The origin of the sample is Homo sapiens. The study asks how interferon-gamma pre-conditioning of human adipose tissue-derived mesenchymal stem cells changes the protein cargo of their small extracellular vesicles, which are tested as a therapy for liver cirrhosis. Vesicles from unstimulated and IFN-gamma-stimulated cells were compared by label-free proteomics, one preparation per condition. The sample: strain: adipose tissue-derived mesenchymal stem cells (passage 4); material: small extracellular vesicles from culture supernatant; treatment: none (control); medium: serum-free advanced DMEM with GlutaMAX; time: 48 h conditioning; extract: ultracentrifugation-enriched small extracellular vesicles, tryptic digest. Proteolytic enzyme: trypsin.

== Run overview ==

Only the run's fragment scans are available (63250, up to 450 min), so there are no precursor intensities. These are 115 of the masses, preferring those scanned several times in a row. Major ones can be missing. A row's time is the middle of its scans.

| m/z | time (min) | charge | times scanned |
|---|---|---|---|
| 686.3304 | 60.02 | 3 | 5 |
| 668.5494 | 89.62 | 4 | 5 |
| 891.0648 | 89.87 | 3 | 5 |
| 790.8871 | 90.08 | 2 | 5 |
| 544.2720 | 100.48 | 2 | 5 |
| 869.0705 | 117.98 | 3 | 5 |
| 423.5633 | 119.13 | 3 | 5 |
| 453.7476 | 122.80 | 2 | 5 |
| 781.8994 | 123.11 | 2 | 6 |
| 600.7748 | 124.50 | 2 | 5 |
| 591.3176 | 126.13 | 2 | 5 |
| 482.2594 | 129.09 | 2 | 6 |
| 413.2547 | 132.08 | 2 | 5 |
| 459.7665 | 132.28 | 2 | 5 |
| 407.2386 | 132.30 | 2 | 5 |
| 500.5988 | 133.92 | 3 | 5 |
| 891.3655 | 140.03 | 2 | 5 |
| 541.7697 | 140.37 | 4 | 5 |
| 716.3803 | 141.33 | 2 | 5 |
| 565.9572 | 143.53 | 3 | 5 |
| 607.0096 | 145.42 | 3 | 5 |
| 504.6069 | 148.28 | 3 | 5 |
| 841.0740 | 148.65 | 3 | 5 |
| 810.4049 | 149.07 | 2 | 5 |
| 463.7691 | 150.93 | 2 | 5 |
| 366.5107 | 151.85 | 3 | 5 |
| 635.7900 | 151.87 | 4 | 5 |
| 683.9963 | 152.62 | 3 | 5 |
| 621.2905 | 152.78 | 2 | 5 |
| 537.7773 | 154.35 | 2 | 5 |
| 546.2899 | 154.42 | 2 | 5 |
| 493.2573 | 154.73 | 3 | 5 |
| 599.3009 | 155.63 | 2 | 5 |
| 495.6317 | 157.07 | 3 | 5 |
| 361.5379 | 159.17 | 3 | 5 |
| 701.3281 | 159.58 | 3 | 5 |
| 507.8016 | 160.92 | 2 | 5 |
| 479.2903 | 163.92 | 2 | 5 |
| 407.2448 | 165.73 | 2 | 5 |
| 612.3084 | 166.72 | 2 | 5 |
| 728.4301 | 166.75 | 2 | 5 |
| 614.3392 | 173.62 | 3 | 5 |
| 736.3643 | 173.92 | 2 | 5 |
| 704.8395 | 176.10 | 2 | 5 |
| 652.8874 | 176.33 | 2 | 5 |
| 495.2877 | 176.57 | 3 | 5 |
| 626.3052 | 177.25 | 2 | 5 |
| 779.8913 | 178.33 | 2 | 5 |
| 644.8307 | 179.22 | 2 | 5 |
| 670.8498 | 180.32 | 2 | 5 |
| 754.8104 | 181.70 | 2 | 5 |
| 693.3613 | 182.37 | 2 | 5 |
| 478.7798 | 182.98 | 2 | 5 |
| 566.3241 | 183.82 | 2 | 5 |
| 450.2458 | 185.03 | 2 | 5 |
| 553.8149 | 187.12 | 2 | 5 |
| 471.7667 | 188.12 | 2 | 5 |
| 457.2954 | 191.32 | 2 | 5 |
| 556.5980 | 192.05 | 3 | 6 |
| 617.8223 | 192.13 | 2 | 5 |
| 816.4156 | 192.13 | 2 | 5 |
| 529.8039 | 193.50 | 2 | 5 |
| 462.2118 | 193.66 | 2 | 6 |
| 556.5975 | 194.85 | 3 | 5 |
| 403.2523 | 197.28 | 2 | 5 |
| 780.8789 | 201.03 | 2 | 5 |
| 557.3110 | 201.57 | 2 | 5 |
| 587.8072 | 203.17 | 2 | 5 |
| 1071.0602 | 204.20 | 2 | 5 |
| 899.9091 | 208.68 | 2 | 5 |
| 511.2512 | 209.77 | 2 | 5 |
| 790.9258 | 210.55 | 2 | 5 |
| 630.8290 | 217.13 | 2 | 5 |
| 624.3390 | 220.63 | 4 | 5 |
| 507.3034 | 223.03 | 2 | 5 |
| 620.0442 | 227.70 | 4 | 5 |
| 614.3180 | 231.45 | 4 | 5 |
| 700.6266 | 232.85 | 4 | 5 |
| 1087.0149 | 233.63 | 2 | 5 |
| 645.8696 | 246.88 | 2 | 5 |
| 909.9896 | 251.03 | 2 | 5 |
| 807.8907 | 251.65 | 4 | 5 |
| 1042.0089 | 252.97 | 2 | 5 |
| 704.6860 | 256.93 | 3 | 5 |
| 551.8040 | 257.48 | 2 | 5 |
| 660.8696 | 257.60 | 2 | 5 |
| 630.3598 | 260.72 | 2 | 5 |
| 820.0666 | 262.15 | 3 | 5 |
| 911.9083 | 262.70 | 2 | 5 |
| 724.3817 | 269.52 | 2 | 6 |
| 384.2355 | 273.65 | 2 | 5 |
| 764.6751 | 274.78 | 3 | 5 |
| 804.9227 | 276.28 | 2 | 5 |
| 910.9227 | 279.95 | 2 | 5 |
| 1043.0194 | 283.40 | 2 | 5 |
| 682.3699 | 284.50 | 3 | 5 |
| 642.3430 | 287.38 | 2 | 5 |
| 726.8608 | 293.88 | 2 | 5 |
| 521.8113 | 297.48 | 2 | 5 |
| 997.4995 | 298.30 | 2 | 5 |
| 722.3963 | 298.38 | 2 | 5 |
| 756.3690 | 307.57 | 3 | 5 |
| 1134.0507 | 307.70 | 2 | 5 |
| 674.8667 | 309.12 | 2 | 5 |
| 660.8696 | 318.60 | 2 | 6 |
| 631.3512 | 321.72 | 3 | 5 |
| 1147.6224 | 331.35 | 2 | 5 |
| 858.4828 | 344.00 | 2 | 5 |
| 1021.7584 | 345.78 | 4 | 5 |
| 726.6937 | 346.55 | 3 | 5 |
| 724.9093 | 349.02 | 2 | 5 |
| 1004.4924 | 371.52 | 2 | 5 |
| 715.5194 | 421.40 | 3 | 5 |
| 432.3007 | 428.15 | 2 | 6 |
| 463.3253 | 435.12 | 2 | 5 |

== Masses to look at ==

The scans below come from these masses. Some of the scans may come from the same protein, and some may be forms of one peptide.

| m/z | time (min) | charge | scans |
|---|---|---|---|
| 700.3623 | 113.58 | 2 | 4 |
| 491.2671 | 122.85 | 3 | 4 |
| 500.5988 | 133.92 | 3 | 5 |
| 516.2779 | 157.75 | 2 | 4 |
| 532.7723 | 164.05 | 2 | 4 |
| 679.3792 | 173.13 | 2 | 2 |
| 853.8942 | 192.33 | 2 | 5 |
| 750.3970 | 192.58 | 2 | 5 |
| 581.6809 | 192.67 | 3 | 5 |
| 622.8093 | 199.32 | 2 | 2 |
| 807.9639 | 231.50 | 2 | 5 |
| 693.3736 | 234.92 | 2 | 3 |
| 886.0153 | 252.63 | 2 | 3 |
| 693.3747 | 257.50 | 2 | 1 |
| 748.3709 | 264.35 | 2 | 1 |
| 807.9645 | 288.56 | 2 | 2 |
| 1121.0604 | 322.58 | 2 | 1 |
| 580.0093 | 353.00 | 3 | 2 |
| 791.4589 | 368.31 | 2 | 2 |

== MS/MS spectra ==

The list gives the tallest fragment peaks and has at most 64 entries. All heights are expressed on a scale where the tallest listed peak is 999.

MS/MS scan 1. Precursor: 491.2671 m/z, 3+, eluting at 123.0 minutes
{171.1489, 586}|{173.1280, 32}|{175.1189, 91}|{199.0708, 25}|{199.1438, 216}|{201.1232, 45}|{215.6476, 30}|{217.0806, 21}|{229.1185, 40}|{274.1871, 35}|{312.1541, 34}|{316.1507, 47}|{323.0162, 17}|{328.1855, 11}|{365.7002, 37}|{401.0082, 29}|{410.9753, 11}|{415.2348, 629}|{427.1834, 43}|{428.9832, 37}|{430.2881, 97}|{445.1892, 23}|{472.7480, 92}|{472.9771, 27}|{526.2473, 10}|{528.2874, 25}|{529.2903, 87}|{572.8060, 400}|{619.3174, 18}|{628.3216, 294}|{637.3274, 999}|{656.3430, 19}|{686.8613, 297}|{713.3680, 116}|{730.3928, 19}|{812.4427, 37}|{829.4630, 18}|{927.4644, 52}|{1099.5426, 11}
Matched peaks: y11^2 at 637.3274 | y7^2 at 415.2348 | a2 at 171.1489 | y10^2 at 572.8060 | y12^2 at 686.8613 | y11-18^2 at 628.3216 | b2 at 199.1438 | y6-17 at 713.3680 | y3 at 430.2881 | y8^2 at 472.7480 | y1 at 175.1189 | y9^2 at 529.2903 | int VES at 316.1507 | int SL at 201.1232 | int VE at 229.1185 | y7-17 at 812.4427 | y6^2 at 365.7002 | y2 at 274.1871 | int SL-28 at 173.1280 | y3^2 at 215.6476 | int ES-18 at 199.0708 | y4-17 at 528.2874 | int ESLD at 445.1892 | int ES at 217.0806 | y6 at 730.3928 | y5-17 at 656.3430 | y7 at 829.4630 | b3 at 328.1855
Call: VVESLDVGQDRVR - very strong

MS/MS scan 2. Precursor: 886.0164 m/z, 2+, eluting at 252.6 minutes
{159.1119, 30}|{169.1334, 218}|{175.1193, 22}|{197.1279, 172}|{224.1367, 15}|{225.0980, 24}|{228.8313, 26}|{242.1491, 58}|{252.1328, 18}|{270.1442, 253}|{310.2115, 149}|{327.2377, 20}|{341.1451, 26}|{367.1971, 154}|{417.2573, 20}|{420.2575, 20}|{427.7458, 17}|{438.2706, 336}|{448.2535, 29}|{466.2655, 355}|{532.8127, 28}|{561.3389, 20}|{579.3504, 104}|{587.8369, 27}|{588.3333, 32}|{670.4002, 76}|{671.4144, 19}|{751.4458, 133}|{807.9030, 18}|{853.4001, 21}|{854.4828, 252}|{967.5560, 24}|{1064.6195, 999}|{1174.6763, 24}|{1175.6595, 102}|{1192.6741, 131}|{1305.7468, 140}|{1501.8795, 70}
Matched peaks: y11 at 1064.6195 | b4 at 466.2655 | a4 at 438.2706 | b2 at 270.1442 | y9 at 854.4828 | int PV-28 at 169.1334 | int PV at 197.1279 | b3 at 367.1971 | int PVL at 310.2115 | y13 at 1305.7468 | y15^2 at 751.4458 | y12 at 1192.6741 | b5 at 579.3504 | y12-17 at 1175.6595 | y7 at 670.4002 | y15 at 1501.8795 | a2 at 242.1491 | y12-17^2 at 588.3333 | b4-18 at 448.2535 | y11^2 at 532.8127 | y12-18^2 at 587.8369 | y10 at 967.5560 | y12-18 at 1174.6763 | y1 at 175.1193 | b5-18 at 561.3389 | y4 at 417.2573 | b2-18 at 252.1328 | y9^2 at 427.7458
Call: (fo)-LQPVLQPLPSPGVGGKR - strong

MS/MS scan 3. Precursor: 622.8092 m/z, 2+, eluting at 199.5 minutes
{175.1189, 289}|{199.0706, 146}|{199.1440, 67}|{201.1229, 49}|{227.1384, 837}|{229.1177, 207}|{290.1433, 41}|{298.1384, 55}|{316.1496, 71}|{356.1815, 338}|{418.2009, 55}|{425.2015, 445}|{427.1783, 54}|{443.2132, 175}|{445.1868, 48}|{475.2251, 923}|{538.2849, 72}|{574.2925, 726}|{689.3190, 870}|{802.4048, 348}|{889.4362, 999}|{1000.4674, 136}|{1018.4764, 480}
Matched peaks: y8 at 889.4362 | y4 at 475.2251 | y6 at 689.3190 | b2 at 227.1384 | y5 at 574.2925 | y9 at 1018.4764 | b4-18 at 425.2015 | y7 at 802.4048 | b3 at 356.1815 | y1 at 175.1189 | int VE at 229.1177 | b4 at 443.2132 | y9-18 at 1000.4674 | b5-18 at 538.2849 | int VES at 316.1496 | a2 at 199.1440 | int VES-18 at 298.1384 | y3 at 418.2009 | int SL at 201.1229 | y2 at 290.1433
Call: (fo)-VVESLDVGQDR - strong

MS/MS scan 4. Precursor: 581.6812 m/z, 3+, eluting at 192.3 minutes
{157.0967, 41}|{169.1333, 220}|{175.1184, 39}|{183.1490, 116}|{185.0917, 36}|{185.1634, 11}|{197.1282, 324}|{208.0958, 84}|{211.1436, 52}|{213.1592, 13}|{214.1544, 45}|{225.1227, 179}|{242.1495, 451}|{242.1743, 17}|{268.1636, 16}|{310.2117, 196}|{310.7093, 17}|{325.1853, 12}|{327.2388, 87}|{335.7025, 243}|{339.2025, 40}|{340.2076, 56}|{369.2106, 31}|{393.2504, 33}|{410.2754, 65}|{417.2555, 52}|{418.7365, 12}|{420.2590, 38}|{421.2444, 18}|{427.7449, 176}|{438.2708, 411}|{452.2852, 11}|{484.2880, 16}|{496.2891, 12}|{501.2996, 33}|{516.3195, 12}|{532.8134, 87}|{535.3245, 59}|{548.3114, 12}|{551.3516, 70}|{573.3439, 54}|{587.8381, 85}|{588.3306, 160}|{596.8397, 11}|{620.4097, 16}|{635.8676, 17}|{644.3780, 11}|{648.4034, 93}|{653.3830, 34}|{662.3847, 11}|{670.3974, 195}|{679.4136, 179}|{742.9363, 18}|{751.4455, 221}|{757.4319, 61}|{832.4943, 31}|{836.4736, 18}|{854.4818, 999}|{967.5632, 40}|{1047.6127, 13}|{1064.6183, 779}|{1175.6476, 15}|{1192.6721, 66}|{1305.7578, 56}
Against scan 2, this peptide measures about 28.00 Da lighter. Recurring here: scan 2's y9, y9^2, y10, y11, y11^2, y12, y13 and y15^2. Moved by the same mass: scan 2's b2 to 242.1495, b3 to 339.2025, b4 to 438.2708, b5 to 551.3516.
Matched peaks: y9 at 854.4818 | y11 at 1064.6183 | b2 at 242.1495 | b4 at 438.2708 | int PV at 197.1282 | y7^2 at 335.7025 | y15^2 at 751.4455 | int PV-28 at 169.1333 | int PVL at 310.2117 | y7 at 670.3974 | b6 at 679.4136 | b2-17 at 225.1227 | y9^2 at 427.7449 | y12-17^2 at 588.3306 | int PL-28 at 183.1490 | int PVLQPL at 648.4034 | y11^2 at 532.8134 | y12-18^2 at 587.8381 | b5 at 551.3516 | y12 at 1192.6721 | a4 at 410.2754 | y8 at 757.4319 | int PVLQP at 535.3245 | y13 at 1305.7578 | y6 at 573.3439 | int PL at 211.1436 | y4 at 417.2555 | a2 at 214.1544 | int GV at 157.0967 | y10 at 967.5632 | b3 at 339.2025 | y1 at 175.1184 | b4-18 at 420.2590 | int PS at 185.0917 | y13^2 at 653.3830 | y15^3 at 501.2996 | y9-18 at 836.4736 | b4-17 at 421.2444 | y15-17^2 at 742.9363 | y10^2 at 484.2880 | y12-17 at 1175.6476 | int VL at 213.1592 | y9-18^2 at 418.7365 | int PGVGGK at 496.2891 | y5 at 516.3195 | int QPV at 325.1853 | int LQPL at 452.2852 | b6-17 at 662.3847 | y12^2 at 596.8397 | int VL-28 at 185.1634 | y13-18^2 at 644.3780
Call: LQPVLQPLPSPGVGGKR - very strong

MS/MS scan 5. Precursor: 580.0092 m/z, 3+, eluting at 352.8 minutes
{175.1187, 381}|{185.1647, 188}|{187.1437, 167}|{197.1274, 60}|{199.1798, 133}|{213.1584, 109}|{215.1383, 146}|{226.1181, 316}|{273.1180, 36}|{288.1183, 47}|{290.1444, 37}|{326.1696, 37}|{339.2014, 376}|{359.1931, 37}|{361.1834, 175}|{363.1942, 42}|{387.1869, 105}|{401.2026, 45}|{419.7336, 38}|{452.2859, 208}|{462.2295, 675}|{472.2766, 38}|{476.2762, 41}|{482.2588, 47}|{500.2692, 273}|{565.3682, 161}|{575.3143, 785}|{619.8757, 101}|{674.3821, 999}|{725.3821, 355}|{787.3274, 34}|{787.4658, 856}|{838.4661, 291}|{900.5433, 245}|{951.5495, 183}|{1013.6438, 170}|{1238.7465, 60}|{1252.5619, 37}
Matched peaks: y6 at 674.3821 | y7 at 787.4658 | y5 at 575.3143 | y4 at 462.2295 | y1 at 175.1187 | int PQL at 339.2014 | b7 at 725.3821 | int PQ at 226.1181 | b8 at 838.4661 | b5 at 500.2692 | y8 at 900.5433 | int PQLL at 452.2859 | int IV-28 at 185.1647 | b9 at 951.5495 | y3 at 361.1834 | a2 at 187.1437 | int PQLLI at 565.3682 | b2 at 215.1383 | int IV at 213.1584 | int TEGV at 387.1869 | y11^2 at 619.8757 | y11 at 1238.7465 | b2-18 at 197.1274 | int TEG at 288.1183 | b5-18 at 482.2588 | b4 at 401.2026 | a5 at 472.2766 | b3-18 at 326.1696 | y2 at 290.1444 | y2-17 at 273.1180
Call: ITEGVPQLLIVLTADR - very strong

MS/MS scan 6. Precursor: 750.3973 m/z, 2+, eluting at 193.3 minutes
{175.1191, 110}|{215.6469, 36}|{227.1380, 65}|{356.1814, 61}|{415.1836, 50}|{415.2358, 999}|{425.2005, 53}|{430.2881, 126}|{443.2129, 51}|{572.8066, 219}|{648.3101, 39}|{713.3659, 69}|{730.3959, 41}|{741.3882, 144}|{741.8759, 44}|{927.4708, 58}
Relative to scan 1, this peptide measures about 28.00 Da heavier. Recurring here: that scan's y1, y3, y6, y7^2 and y10^2. Shifted by that mass: scan 1's b2 to 227.1380, b3 to 356.1814.
Matched peaks: y7^2 at 415.2358 | y10^2 at 572.8066 | precursor-18^2 at 741.3882 | y3 at 430.2881 | y1 at 175.1191 | y6-17 at 713.3659 | b2 at 227.1380 | b3 at 356.1814 | y8-17 at 927.4708 | b4-18 at 425.2005 | b4 at 443.2129 | precursor-17^2 at 741.8759 | y6 at 730.3959
Call: (fo)-VVESLDVGQDRVR - strong

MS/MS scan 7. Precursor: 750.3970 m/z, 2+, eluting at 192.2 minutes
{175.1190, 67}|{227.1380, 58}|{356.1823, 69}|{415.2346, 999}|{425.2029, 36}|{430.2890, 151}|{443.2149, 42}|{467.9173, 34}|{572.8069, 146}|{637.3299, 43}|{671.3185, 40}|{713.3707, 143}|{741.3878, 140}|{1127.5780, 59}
The same precursor as scan 6. Recurring here: scan 6's b2, b3, b4, y1, y3, y7^2 and y10^2.
Matched peaks: y7^2 at 415.2346 | y3 at 430.2890 | y10^2 at 572.8069 | y6-17 at 713.3707 | precursor-18^2 at 741.3878 | b3 at 356.1823 | y1 at 175.1190 | y10-17 at 1127.5780 | b2 at 227.1380 | y11^2 at 637.3299 | b4 at 443.2149 | b6 at 671.3185 | b4-18 at 425.2029
Call: (fo)-VVESLDVGQDRVR - strong

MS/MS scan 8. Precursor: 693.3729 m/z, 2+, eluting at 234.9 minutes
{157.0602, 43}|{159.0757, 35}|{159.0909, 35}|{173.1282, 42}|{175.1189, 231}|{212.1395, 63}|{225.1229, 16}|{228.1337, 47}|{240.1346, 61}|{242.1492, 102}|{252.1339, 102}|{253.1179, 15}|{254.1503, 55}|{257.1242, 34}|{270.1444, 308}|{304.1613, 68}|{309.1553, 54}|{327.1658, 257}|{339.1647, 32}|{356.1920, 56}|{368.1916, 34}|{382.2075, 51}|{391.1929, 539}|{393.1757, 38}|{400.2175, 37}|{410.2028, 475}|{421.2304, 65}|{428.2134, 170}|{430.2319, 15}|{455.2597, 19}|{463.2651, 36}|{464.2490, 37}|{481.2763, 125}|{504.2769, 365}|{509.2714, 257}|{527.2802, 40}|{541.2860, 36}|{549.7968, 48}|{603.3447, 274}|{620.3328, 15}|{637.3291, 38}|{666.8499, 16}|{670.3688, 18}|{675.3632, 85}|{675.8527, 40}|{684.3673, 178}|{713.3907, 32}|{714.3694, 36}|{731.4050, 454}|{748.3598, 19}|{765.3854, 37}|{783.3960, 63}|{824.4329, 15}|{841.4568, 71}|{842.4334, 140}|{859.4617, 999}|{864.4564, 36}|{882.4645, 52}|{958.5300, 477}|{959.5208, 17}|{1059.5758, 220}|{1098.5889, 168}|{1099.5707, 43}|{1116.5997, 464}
Matched peaks: y7 at 859.4617 | y3 at 391.1929 | y8 at 958.5300 | b4-18 at 410.2028 | y10 at 1116.5997 | y6 at 731.4050 | y4 at 504.2769 | b2 at 270.1444 | y5 at 603.3447 | b3 at 327.1658 | b5-18 at 509.2714 | y1 at 175.1189 | y9 at 1059.5758 | precursor-18^2 at 684.3673 | b4 at 428.2134 | y10-18 at 1098.5889 | y7-17 at 842.4334 | b2-18 at 252.1339 | a2 at 242.1492 | y7-18 at 841.4568 | y2 at 304.1613 | y7-18^2 at 421.2304 | b7 at 783.3960 | int VQQ at 356.1920 | b3-18 at 309.1553 | b8 at 882.4645 | y10-18^2 at 549.7968 | int VQ at 228.1337 | b1 at 157.0602 | y10-17 at 1099.5707 | b5 at 527.2802 | b6-18 at 637.3291 | a4 at 400.2175 | b7-18 at 765.3854 | b8-18 at 864.4564 | int GT at 159.0757 | int QQ at 257.1242 | y6-18 at 713.3907 | int VQQV at 455.2597 | y7^2 at 430.2319 | b2-17 at 253.1179
Call: (fo)-QLGTVQQVISER - strong

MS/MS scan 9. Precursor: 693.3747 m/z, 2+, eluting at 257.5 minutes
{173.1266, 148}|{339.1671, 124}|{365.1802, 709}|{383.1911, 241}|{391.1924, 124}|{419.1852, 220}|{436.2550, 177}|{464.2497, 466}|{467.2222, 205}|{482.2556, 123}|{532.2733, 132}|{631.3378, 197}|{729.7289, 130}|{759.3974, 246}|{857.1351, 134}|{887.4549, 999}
Matched peaks: y7 at 887.4549 | y6 at 759.3974 | b4-17 at 383.1911 | y3 at 419.1852 | y5 at 631.3378 | y4 at 532.2733 | b5-17 at 482.2556
Call: QLGTVQQVIS(fo)ER - very weak

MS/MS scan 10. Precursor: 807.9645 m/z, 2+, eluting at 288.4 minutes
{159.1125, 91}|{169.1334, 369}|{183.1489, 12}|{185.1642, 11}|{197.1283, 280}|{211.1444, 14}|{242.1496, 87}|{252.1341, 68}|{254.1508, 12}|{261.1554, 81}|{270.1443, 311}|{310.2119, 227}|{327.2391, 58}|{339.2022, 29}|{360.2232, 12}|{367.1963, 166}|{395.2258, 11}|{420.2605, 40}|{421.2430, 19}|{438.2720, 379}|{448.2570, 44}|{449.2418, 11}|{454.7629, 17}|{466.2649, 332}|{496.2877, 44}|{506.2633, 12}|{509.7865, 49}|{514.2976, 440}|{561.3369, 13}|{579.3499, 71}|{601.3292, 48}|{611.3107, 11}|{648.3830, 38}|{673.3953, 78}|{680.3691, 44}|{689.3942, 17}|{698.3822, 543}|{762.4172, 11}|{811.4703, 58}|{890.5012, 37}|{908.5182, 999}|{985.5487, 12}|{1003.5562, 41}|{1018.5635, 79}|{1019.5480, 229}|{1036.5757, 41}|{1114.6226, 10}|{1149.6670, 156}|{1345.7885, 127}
Compared with scan 2, the neutral mass is about 156.10 Da lighter. The peaks in common include scan 2's b2, b3, b4 and b5. Shifted by that mass: scan 2's y4 to 261.1554 (y3 here), y7 to 514.2976 (y6 here), y9 to 698.3822 (y8 here), y10 to 811.4703 (y9 here), y11 to 908.5182 (y10 here).
Matched peaks: y10 at 908.5182 | y8 at 698.3822 | y6 at 514.2976 | a4 at 438.2720 | int PV-28 at 169.1334 | b4 at 466.2649 | b2 at 270.1443 | int PV at 197.1283 | y11-17 at 1019.5480 | int PVL at 310.2119 | b3 at 367.1963 | y12 at 1149.6670 | y14 at 1345.7885 | a2 at 242.1496 | y3 at 261.1554 | y11-18 at 1018.5635 | y14^2 at 673.3953 | b5 at 579.3499 | b2-18 at 252.1341 | y9 at 811.4703 | y11-18^2 at 509.7865 | y7 at 601.3292 | y8-18 at 680.3691 | b4-18 at 448.2570 | y11 at 1036.5757 | y10-18 at 890.5012 | a3 at 339.2022 | y10^2 at 454.7629 | b6-18 at 689.3942 | int PL at 211.1444 | b5-18 at 561.3369 | y4 at 360.2232 | int PL-28 at 183.1489 | int PGV at 254.1508 | int PLPS at 395.2258 | b4-17 at 449.2418
Call: (fo)-LQPVLQPLPSPGVGGK - moderate

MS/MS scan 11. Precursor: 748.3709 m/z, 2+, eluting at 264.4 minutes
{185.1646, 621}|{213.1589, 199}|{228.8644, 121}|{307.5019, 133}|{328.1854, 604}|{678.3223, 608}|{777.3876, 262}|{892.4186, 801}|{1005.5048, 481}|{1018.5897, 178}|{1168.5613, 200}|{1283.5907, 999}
Matched peaks: y11 at 1283.5907 | y8 at 892.4186 | a2 at 185.1646 | y6 at 678.3223 | b3 at 328.1854 | y9 at 1005.5048 | y7 at 777.3876 | y10 at 1168.5613 | b2 at 213.1589
Call: LVDYLDVGFD(-h2o)TTR - very weak; else LVDYLDVGFDT(-h2o)TR - very weak; else LVDYLDVGFDTT(-h2o)R - very weak

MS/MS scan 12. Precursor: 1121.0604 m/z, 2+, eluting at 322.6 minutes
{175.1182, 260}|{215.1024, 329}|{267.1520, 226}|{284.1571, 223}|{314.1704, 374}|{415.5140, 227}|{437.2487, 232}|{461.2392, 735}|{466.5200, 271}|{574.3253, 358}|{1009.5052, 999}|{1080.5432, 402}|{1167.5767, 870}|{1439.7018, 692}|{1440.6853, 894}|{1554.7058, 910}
Matched peaks: y8 at 1009.5052 | y14 at 1554.7058 | y10 at 1167.5767 | b4 at 461.2392 | y13 at 1439.7018 | y9 at 1080.5432 | b3 at 314.1704 | b5 at 574.3253 | b2 at 215.1024 | y1 at 175.1182 | y3 at 437.2487
Call: DVVFLIDGSQSAGPE(me)FQYVR - strong

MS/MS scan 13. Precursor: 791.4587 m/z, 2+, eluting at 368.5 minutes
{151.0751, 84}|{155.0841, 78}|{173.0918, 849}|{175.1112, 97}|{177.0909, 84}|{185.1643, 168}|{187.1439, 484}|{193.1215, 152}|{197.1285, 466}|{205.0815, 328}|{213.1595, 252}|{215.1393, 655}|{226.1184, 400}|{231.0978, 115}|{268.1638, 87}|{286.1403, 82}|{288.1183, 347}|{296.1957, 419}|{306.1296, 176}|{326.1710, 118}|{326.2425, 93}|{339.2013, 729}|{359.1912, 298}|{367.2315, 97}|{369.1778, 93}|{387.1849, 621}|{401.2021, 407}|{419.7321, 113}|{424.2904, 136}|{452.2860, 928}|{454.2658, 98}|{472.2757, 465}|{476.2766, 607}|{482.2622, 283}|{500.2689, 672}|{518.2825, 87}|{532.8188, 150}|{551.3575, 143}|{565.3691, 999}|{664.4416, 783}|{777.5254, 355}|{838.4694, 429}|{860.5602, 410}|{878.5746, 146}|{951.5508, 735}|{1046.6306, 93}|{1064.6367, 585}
Compared with scan 5, the neutral mass is about 156.10 Da lighter. Shared peaks include scan 5's b2, b4, b5, b8 and b9. Moved by the same mass: that scan's y3 to 205.0815 (y2 here), y4 to 306.1296 (y3 here), y6 to 518.2825 (y5 here).
Matched peaks: int PQLLI at 565.3691 | int PQLL at 452.2860 | int PQLLIV at 664.4416 | b9 at 951.5508 | int PQL at 339.2013 | b5 at 500.2689 | b2 at 215.1393 | int TEGV at 387.1849 | b10 at 1064.6367 | a2 at 187.1439 | b2-18 at 197.1285 | a5 at 472.2757 | b8 at 838.4694 | b4 at 401.2021 | y3-18 at 288.1183 | y2 at 205.0815 | b5-18 at 482.2622 | y3 at 306.1296 | b3-18 at 326.1710 | int LIV at 326.2425 | b10-18 at 1046.6306 | y5 at 518.2825 | int EGV at 286.1403
Call: ITEGVPQLLIVLTAD - very strong

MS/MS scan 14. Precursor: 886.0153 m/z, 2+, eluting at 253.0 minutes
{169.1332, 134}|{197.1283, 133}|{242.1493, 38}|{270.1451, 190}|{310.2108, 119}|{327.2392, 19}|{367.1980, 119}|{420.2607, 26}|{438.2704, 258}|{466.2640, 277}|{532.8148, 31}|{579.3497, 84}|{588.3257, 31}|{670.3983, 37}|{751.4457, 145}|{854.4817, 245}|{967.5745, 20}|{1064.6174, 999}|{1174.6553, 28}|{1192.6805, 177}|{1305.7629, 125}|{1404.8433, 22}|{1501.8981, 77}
The same precursor as scan 2 and at about the same time. Recurring here: scan 2's y9, y10, y11, y11^2, y12, y13, y15 and y15^2.
Matched peaks: y11 at 1064.6174 | b4 at 466.2640 | a4 at 438.2704 | y9 at 854.4817 | b2 at 270.1451 | y12 at 1192.6805 | y15^2 at 751.4457 | int PV-28 at 169.1332 | int PV at 197.1283 | y13 at 1305.7629 | b3 at 367.1980 | int PVL at 310.2108 | b5 at 579.3497 | y15 at 1501.8981 | a2 at 242.1493 | y7 at 670.3983 | y11^2 at 532.8148 | y12-17^2 at 588.3257 | y14 at 1404.8433 | y10 at 967.5745
Call: (fo)-LQPVLQPLPSPGVGGKR - strong

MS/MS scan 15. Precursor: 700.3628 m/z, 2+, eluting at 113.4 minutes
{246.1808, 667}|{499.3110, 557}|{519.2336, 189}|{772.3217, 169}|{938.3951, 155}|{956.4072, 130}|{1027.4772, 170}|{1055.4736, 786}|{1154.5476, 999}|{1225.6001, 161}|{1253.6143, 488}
Matched peaks: b11 at 1154.5476 | b10 at 1055.4736 | y2 at 246.1808 | y9^2 at 499.3110 | b12 at 1253.6143 | b10-18^2 at 519.2336 | a10 at 1027.4772 | b7 at 772.3217 | b9-18 at 938.3951 | b9 at 956.4072
Call: (fo)-SGDDVRNPSVVVK - weak; else S(fo)GDDVRNPSVVVK - very weak

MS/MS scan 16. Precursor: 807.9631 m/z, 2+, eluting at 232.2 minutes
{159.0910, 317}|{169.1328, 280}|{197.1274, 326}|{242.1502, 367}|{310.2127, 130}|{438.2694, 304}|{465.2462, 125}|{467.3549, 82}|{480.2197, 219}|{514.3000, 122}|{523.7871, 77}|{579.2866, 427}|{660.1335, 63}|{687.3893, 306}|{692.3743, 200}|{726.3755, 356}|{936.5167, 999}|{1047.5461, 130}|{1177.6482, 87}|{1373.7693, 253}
Matched peaks: y10 at 936.5167 | b2 at 242.1502 | y8 at 726.3755 | int PV at 197.1274 | y14^2 at 687.3893 | b4 at 438.2694 | int PV-28 at 169.1328 | y14 at 1373.7693 | int PVL at 310.2127 | y11-17 at 1047.5461 | y6 at 514.3000 | y12 at 1177.6482 | y11-18^2 at 523.7871
Call: LQPVLQPLPS(fo)PGVGGK - weak

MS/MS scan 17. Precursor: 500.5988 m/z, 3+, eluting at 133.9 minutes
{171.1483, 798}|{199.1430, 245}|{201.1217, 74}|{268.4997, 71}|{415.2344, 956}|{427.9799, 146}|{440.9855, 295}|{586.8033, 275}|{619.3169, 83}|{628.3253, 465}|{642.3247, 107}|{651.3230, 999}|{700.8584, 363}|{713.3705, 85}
Matched peaks: y11^2 at 651.3230 | y7^2 at 415.2344 | a2 at 171.1483 | y12^2 at 700.8584 | y10^2 at 586.8033 | b2 at 199.1430 | y11-18^2 at 642.3247 | y6-17 at 713.3705
Call: VVES(fo)LDVGQDRVR - weak

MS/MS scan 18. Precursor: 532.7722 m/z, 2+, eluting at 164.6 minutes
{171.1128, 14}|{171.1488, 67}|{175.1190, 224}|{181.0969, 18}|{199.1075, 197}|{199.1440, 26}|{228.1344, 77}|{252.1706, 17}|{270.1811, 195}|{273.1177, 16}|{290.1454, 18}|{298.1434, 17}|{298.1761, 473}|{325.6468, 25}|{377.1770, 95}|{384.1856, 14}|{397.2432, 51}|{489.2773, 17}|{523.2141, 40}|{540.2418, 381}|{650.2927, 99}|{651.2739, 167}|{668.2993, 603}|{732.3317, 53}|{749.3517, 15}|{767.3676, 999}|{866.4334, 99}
Matched peaks: y6 at 767.3676 | y5 at 668.2993 | b3 at 298.1761 | y4 at 540.2418 | y1 at 175.1190 | b2 at 199.1075 | a3 at 270.1811 | y5-17 at 651.2739 | y7 at 866.4334 | y5-18 at 650.2927 | y3 at 377.1770 | int VQ at 228.1344 | int VV-28 at 171.1488 | b4 at 397.2432 | y4-17 at 523.2141 | int VV at 199.1440 | y5-18^2 at 325.6468 | b2-18 at 181.0969 | y2 at 290.1454 | y2-17 at 273.1177 | y6-18 at 749.3517 | a2 at 171.1128 | y6^2 at 384.1856
Call: (fo)-VAVVQYSDR - strong

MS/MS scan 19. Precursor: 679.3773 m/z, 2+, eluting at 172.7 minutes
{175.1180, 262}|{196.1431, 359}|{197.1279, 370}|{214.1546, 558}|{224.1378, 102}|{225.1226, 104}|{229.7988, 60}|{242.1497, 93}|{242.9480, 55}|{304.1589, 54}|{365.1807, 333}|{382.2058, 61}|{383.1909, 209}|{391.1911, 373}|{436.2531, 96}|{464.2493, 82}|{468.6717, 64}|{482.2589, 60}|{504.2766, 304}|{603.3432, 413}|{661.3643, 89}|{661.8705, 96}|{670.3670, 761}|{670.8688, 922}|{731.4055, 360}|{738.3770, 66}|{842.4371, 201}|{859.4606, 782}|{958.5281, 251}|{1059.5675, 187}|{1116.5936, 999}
Compared with scan 8, the neutral mass is about 27.99 Da lighter. The peaks in common include scan 8's y3, y4, y5, y6, y7, y8, y9 and y10. Moved by the same mass: that scan's b2 to 242.1497.
Matched peaks: y10 at 1116.5936 | precursor-18^2 13C at 670.8688 | y7 at 859.4606 | precursor-18^2 at 670.3670 | a2 at 214.1546 | y5 at 603.3432 | y3 at 391.1911 | y6 at 731.4055 | y4 at 504.2766 | y1 at 175.1180 | y8 at 958.5281 | b4-17 at 383.1909 | y7-17 at 842.4371 | y9 at 1059.5675 | b2-17 at 225.1226 | b2-18 at 224.1378 | b2 at 242.1497 | b7-17 at 738.3770 | b4-18 at 382.2058 | b5-17 at 482.2589 | y2 at 304.1589
Call: QLGTVQQVISER - very strong

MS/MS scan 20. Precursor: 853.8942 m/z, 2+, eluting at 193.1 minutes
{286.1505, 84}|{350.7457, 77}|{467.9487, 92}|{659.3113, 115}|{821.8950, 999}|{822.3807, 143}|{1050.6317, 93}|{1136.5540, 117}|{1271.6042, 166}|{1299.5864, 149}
Matched peaks: precursor-64^2 at 821.8950 | a10 at 1271.6042 | b10 at 1299.5864 | b6 at 822.3807 | b9 at 1136.5540 | b5 at 659.3113 | b2 at 286.1505
Call: (fo)-TRPEFYLNSYM(ox)NK - very weak; else T(fo)RPEFYLNSYM(ox)NK - very weak

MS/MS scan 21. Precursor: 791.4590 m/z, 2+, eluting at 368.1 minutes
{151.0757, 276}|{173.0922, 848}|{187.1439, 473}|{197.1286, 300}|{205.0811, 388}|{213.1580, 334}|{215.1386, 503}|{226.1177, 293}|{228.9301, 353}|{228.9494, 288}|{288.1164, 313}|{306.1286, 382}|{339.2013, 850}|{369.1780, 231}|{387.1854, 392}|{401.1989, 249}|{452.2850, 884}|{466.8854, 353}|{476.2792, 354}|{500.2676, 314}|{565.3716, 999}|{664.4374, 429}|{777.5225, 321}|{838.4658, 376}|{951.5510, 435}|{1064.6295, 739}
Same precursor as scan 13 and at about the same time. The peaks in common include that scan's b2, b4, b5, b8, b9, b10, y2 and y3.
Matched peaks: int PQLLI at 565.3716 | int PQLL at 452.2850 | int PQL at 339.2013 | b10 at 1064.6295 | b2 at 215.1386 | a2 at 187.1439 | b9 at 951.5510 | int PQLLIV at 664.4374 | int TEGV at 387.1854 | y2 at 205.0811 | y3 at 306.1286 | b8 at 838.4658 | b5 at 500.2676 | y3-18 at 288.1164 | b2-18 at 197.1286 | b4 at 401.1989
Call: ITEGVPQLLIVLTAD - very strong

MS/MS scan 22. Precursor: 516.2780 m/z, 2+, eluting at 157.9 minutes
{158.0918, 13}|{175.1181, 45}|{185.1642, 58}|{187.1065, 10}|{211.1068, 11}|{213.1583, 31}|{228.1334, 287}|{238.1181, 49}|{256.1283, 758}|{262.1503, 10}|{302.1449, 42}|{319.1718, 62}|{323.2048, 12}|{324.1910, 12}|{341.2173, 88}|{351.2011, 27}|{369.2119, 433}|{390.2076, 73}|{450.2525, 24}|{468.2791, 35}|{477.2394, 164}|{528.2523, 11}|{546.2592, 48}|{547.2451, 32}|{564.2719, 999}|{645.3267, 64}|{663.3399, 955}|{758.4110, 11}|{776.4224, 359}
Matched peaks: y6 at 564.2719 | y7 at 663.3399 | b2 at 256.1283 | b3 at 369.2119 | y8 at 776.4224 | a2 at 228.1334 | y5 at 477.2394 | a3 at 341.2173 | y4 at 390.2076 | y7-18 at 645.3267 | y3 at 319.1718 | int LV-28 at 185.1642 | b2-18 at 238.1181 | y6-18 at 546.2592 | y1 at 175.1181 | y3-17 at 302.1449 | b4 at 468.2791 | y6-17 at 547.2451 | int LV at 213.1583 | b3-18 at 351.2011 | y1-17 at 158.0918 | y8-18 at 758.4110 | int VS at 187.1065 | y2 at 262.1503
Call: (fo)-NILVSSAGSR - strong

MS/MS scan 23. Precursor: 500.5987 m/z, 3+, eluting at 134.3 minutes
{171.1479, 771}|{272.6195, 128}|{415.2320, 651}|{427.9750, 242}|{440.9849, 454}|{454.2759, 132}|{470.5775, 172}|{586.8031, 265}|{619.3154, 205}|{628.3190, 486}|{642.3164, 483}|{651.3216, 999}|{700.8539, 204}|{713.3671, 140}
Matched peaks: y11^2 at 651.3216 | a2 at 171.1479 | y7^2 at 415.2320 | y11-18^2 at 642.3164 | y10^2 at 586.8031 | y12^2 at 700.8539 | y6-17 at 713.3671
Call: VVES(fo)LDVGQDRVR - weak

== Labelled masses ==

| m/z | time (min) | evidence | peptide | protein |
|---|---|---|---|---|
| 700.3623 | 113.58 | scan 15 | (fo)-SGDDVRNPSVVVK (uncertain) | COL6A3, if the peptide is right |
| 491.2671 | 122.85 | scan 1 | VVESLDVGQDRVR | COL6A3 |
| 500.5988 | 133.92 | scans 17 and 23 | VVES(fo)LDVGQDRVR (only a guess) | COL6A3, if the peptide is right |
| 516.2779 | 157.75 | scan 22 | (fo)-NILVSSAGSR | COL6A3 |
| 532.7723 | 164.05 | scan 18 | (fo)-VAVVQYSDR | COL6A3 |
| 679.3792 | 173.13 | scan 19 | QLGTVQQVISER | COL6A3 |
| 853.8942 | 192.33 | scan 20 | (fo)-TRPEFYLNSYM(ox)NK (only a guess) | COL6A3, if the peptide is right |
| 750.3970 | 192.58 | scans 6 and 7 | (fo)-VVESLDVGQDRVR | COL6A3 |
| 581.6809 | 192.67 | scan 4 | LQPVLQPLPSPGVGGKR | COL6A3 |
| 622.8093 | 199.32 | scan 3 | (fo)-VVESLDVGQDR | COL6A3 |
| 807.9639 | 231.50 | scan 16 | LQPVLQPLPS(fo)PGVGGK (only a guess) | COL6A3, if the peptide is right |
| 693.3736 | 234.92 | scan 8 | (fo)-QLGTVQQVISER | COL6A3 |
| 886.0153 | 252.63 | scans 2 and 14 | (fo)-LQPVLQPLPSPGVGGKR | COL6A3 |
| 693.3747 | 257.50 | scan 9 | QLGTVQQVIS(fo)ER (only a guess) | COL6A3, if the peptide is right |
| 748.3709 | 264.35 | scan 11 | LVDYLDVGFD(-h2o)TTR (site uncertain) | COL6A3 |
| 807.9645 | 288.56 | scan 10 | (fo)-LQPVLQPLPSPGVGGK (uncertain) | COL6A3, if the peptide is right |
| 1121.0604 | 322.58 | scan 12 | DVVFLIDGSQSAGPE(me)FQYVR | COL6A3 |
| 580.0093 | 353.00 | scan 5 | ITEGVPQLLIVLTADR | COL6A3 |
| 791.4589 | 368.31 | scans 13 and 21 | ITEGVPQLLIVLTAD | COL6A3 |

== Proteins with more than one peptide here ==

- Scans 1, 2, 3, 4, 5, 6, 7, 8, 11, 12, 13, 14, 18, 19, 21 and 22: 10 peptides of Collagen alpha-3(VI) chain (COL6A3, P12111). These scans cover residues 1054-1075, 1118-1143, 1193-1204, 1216-1252 and 1258-1270 of its 3177 residues. Scans 9, 10, 15, 16, 17, 20 and 23 may belong here too.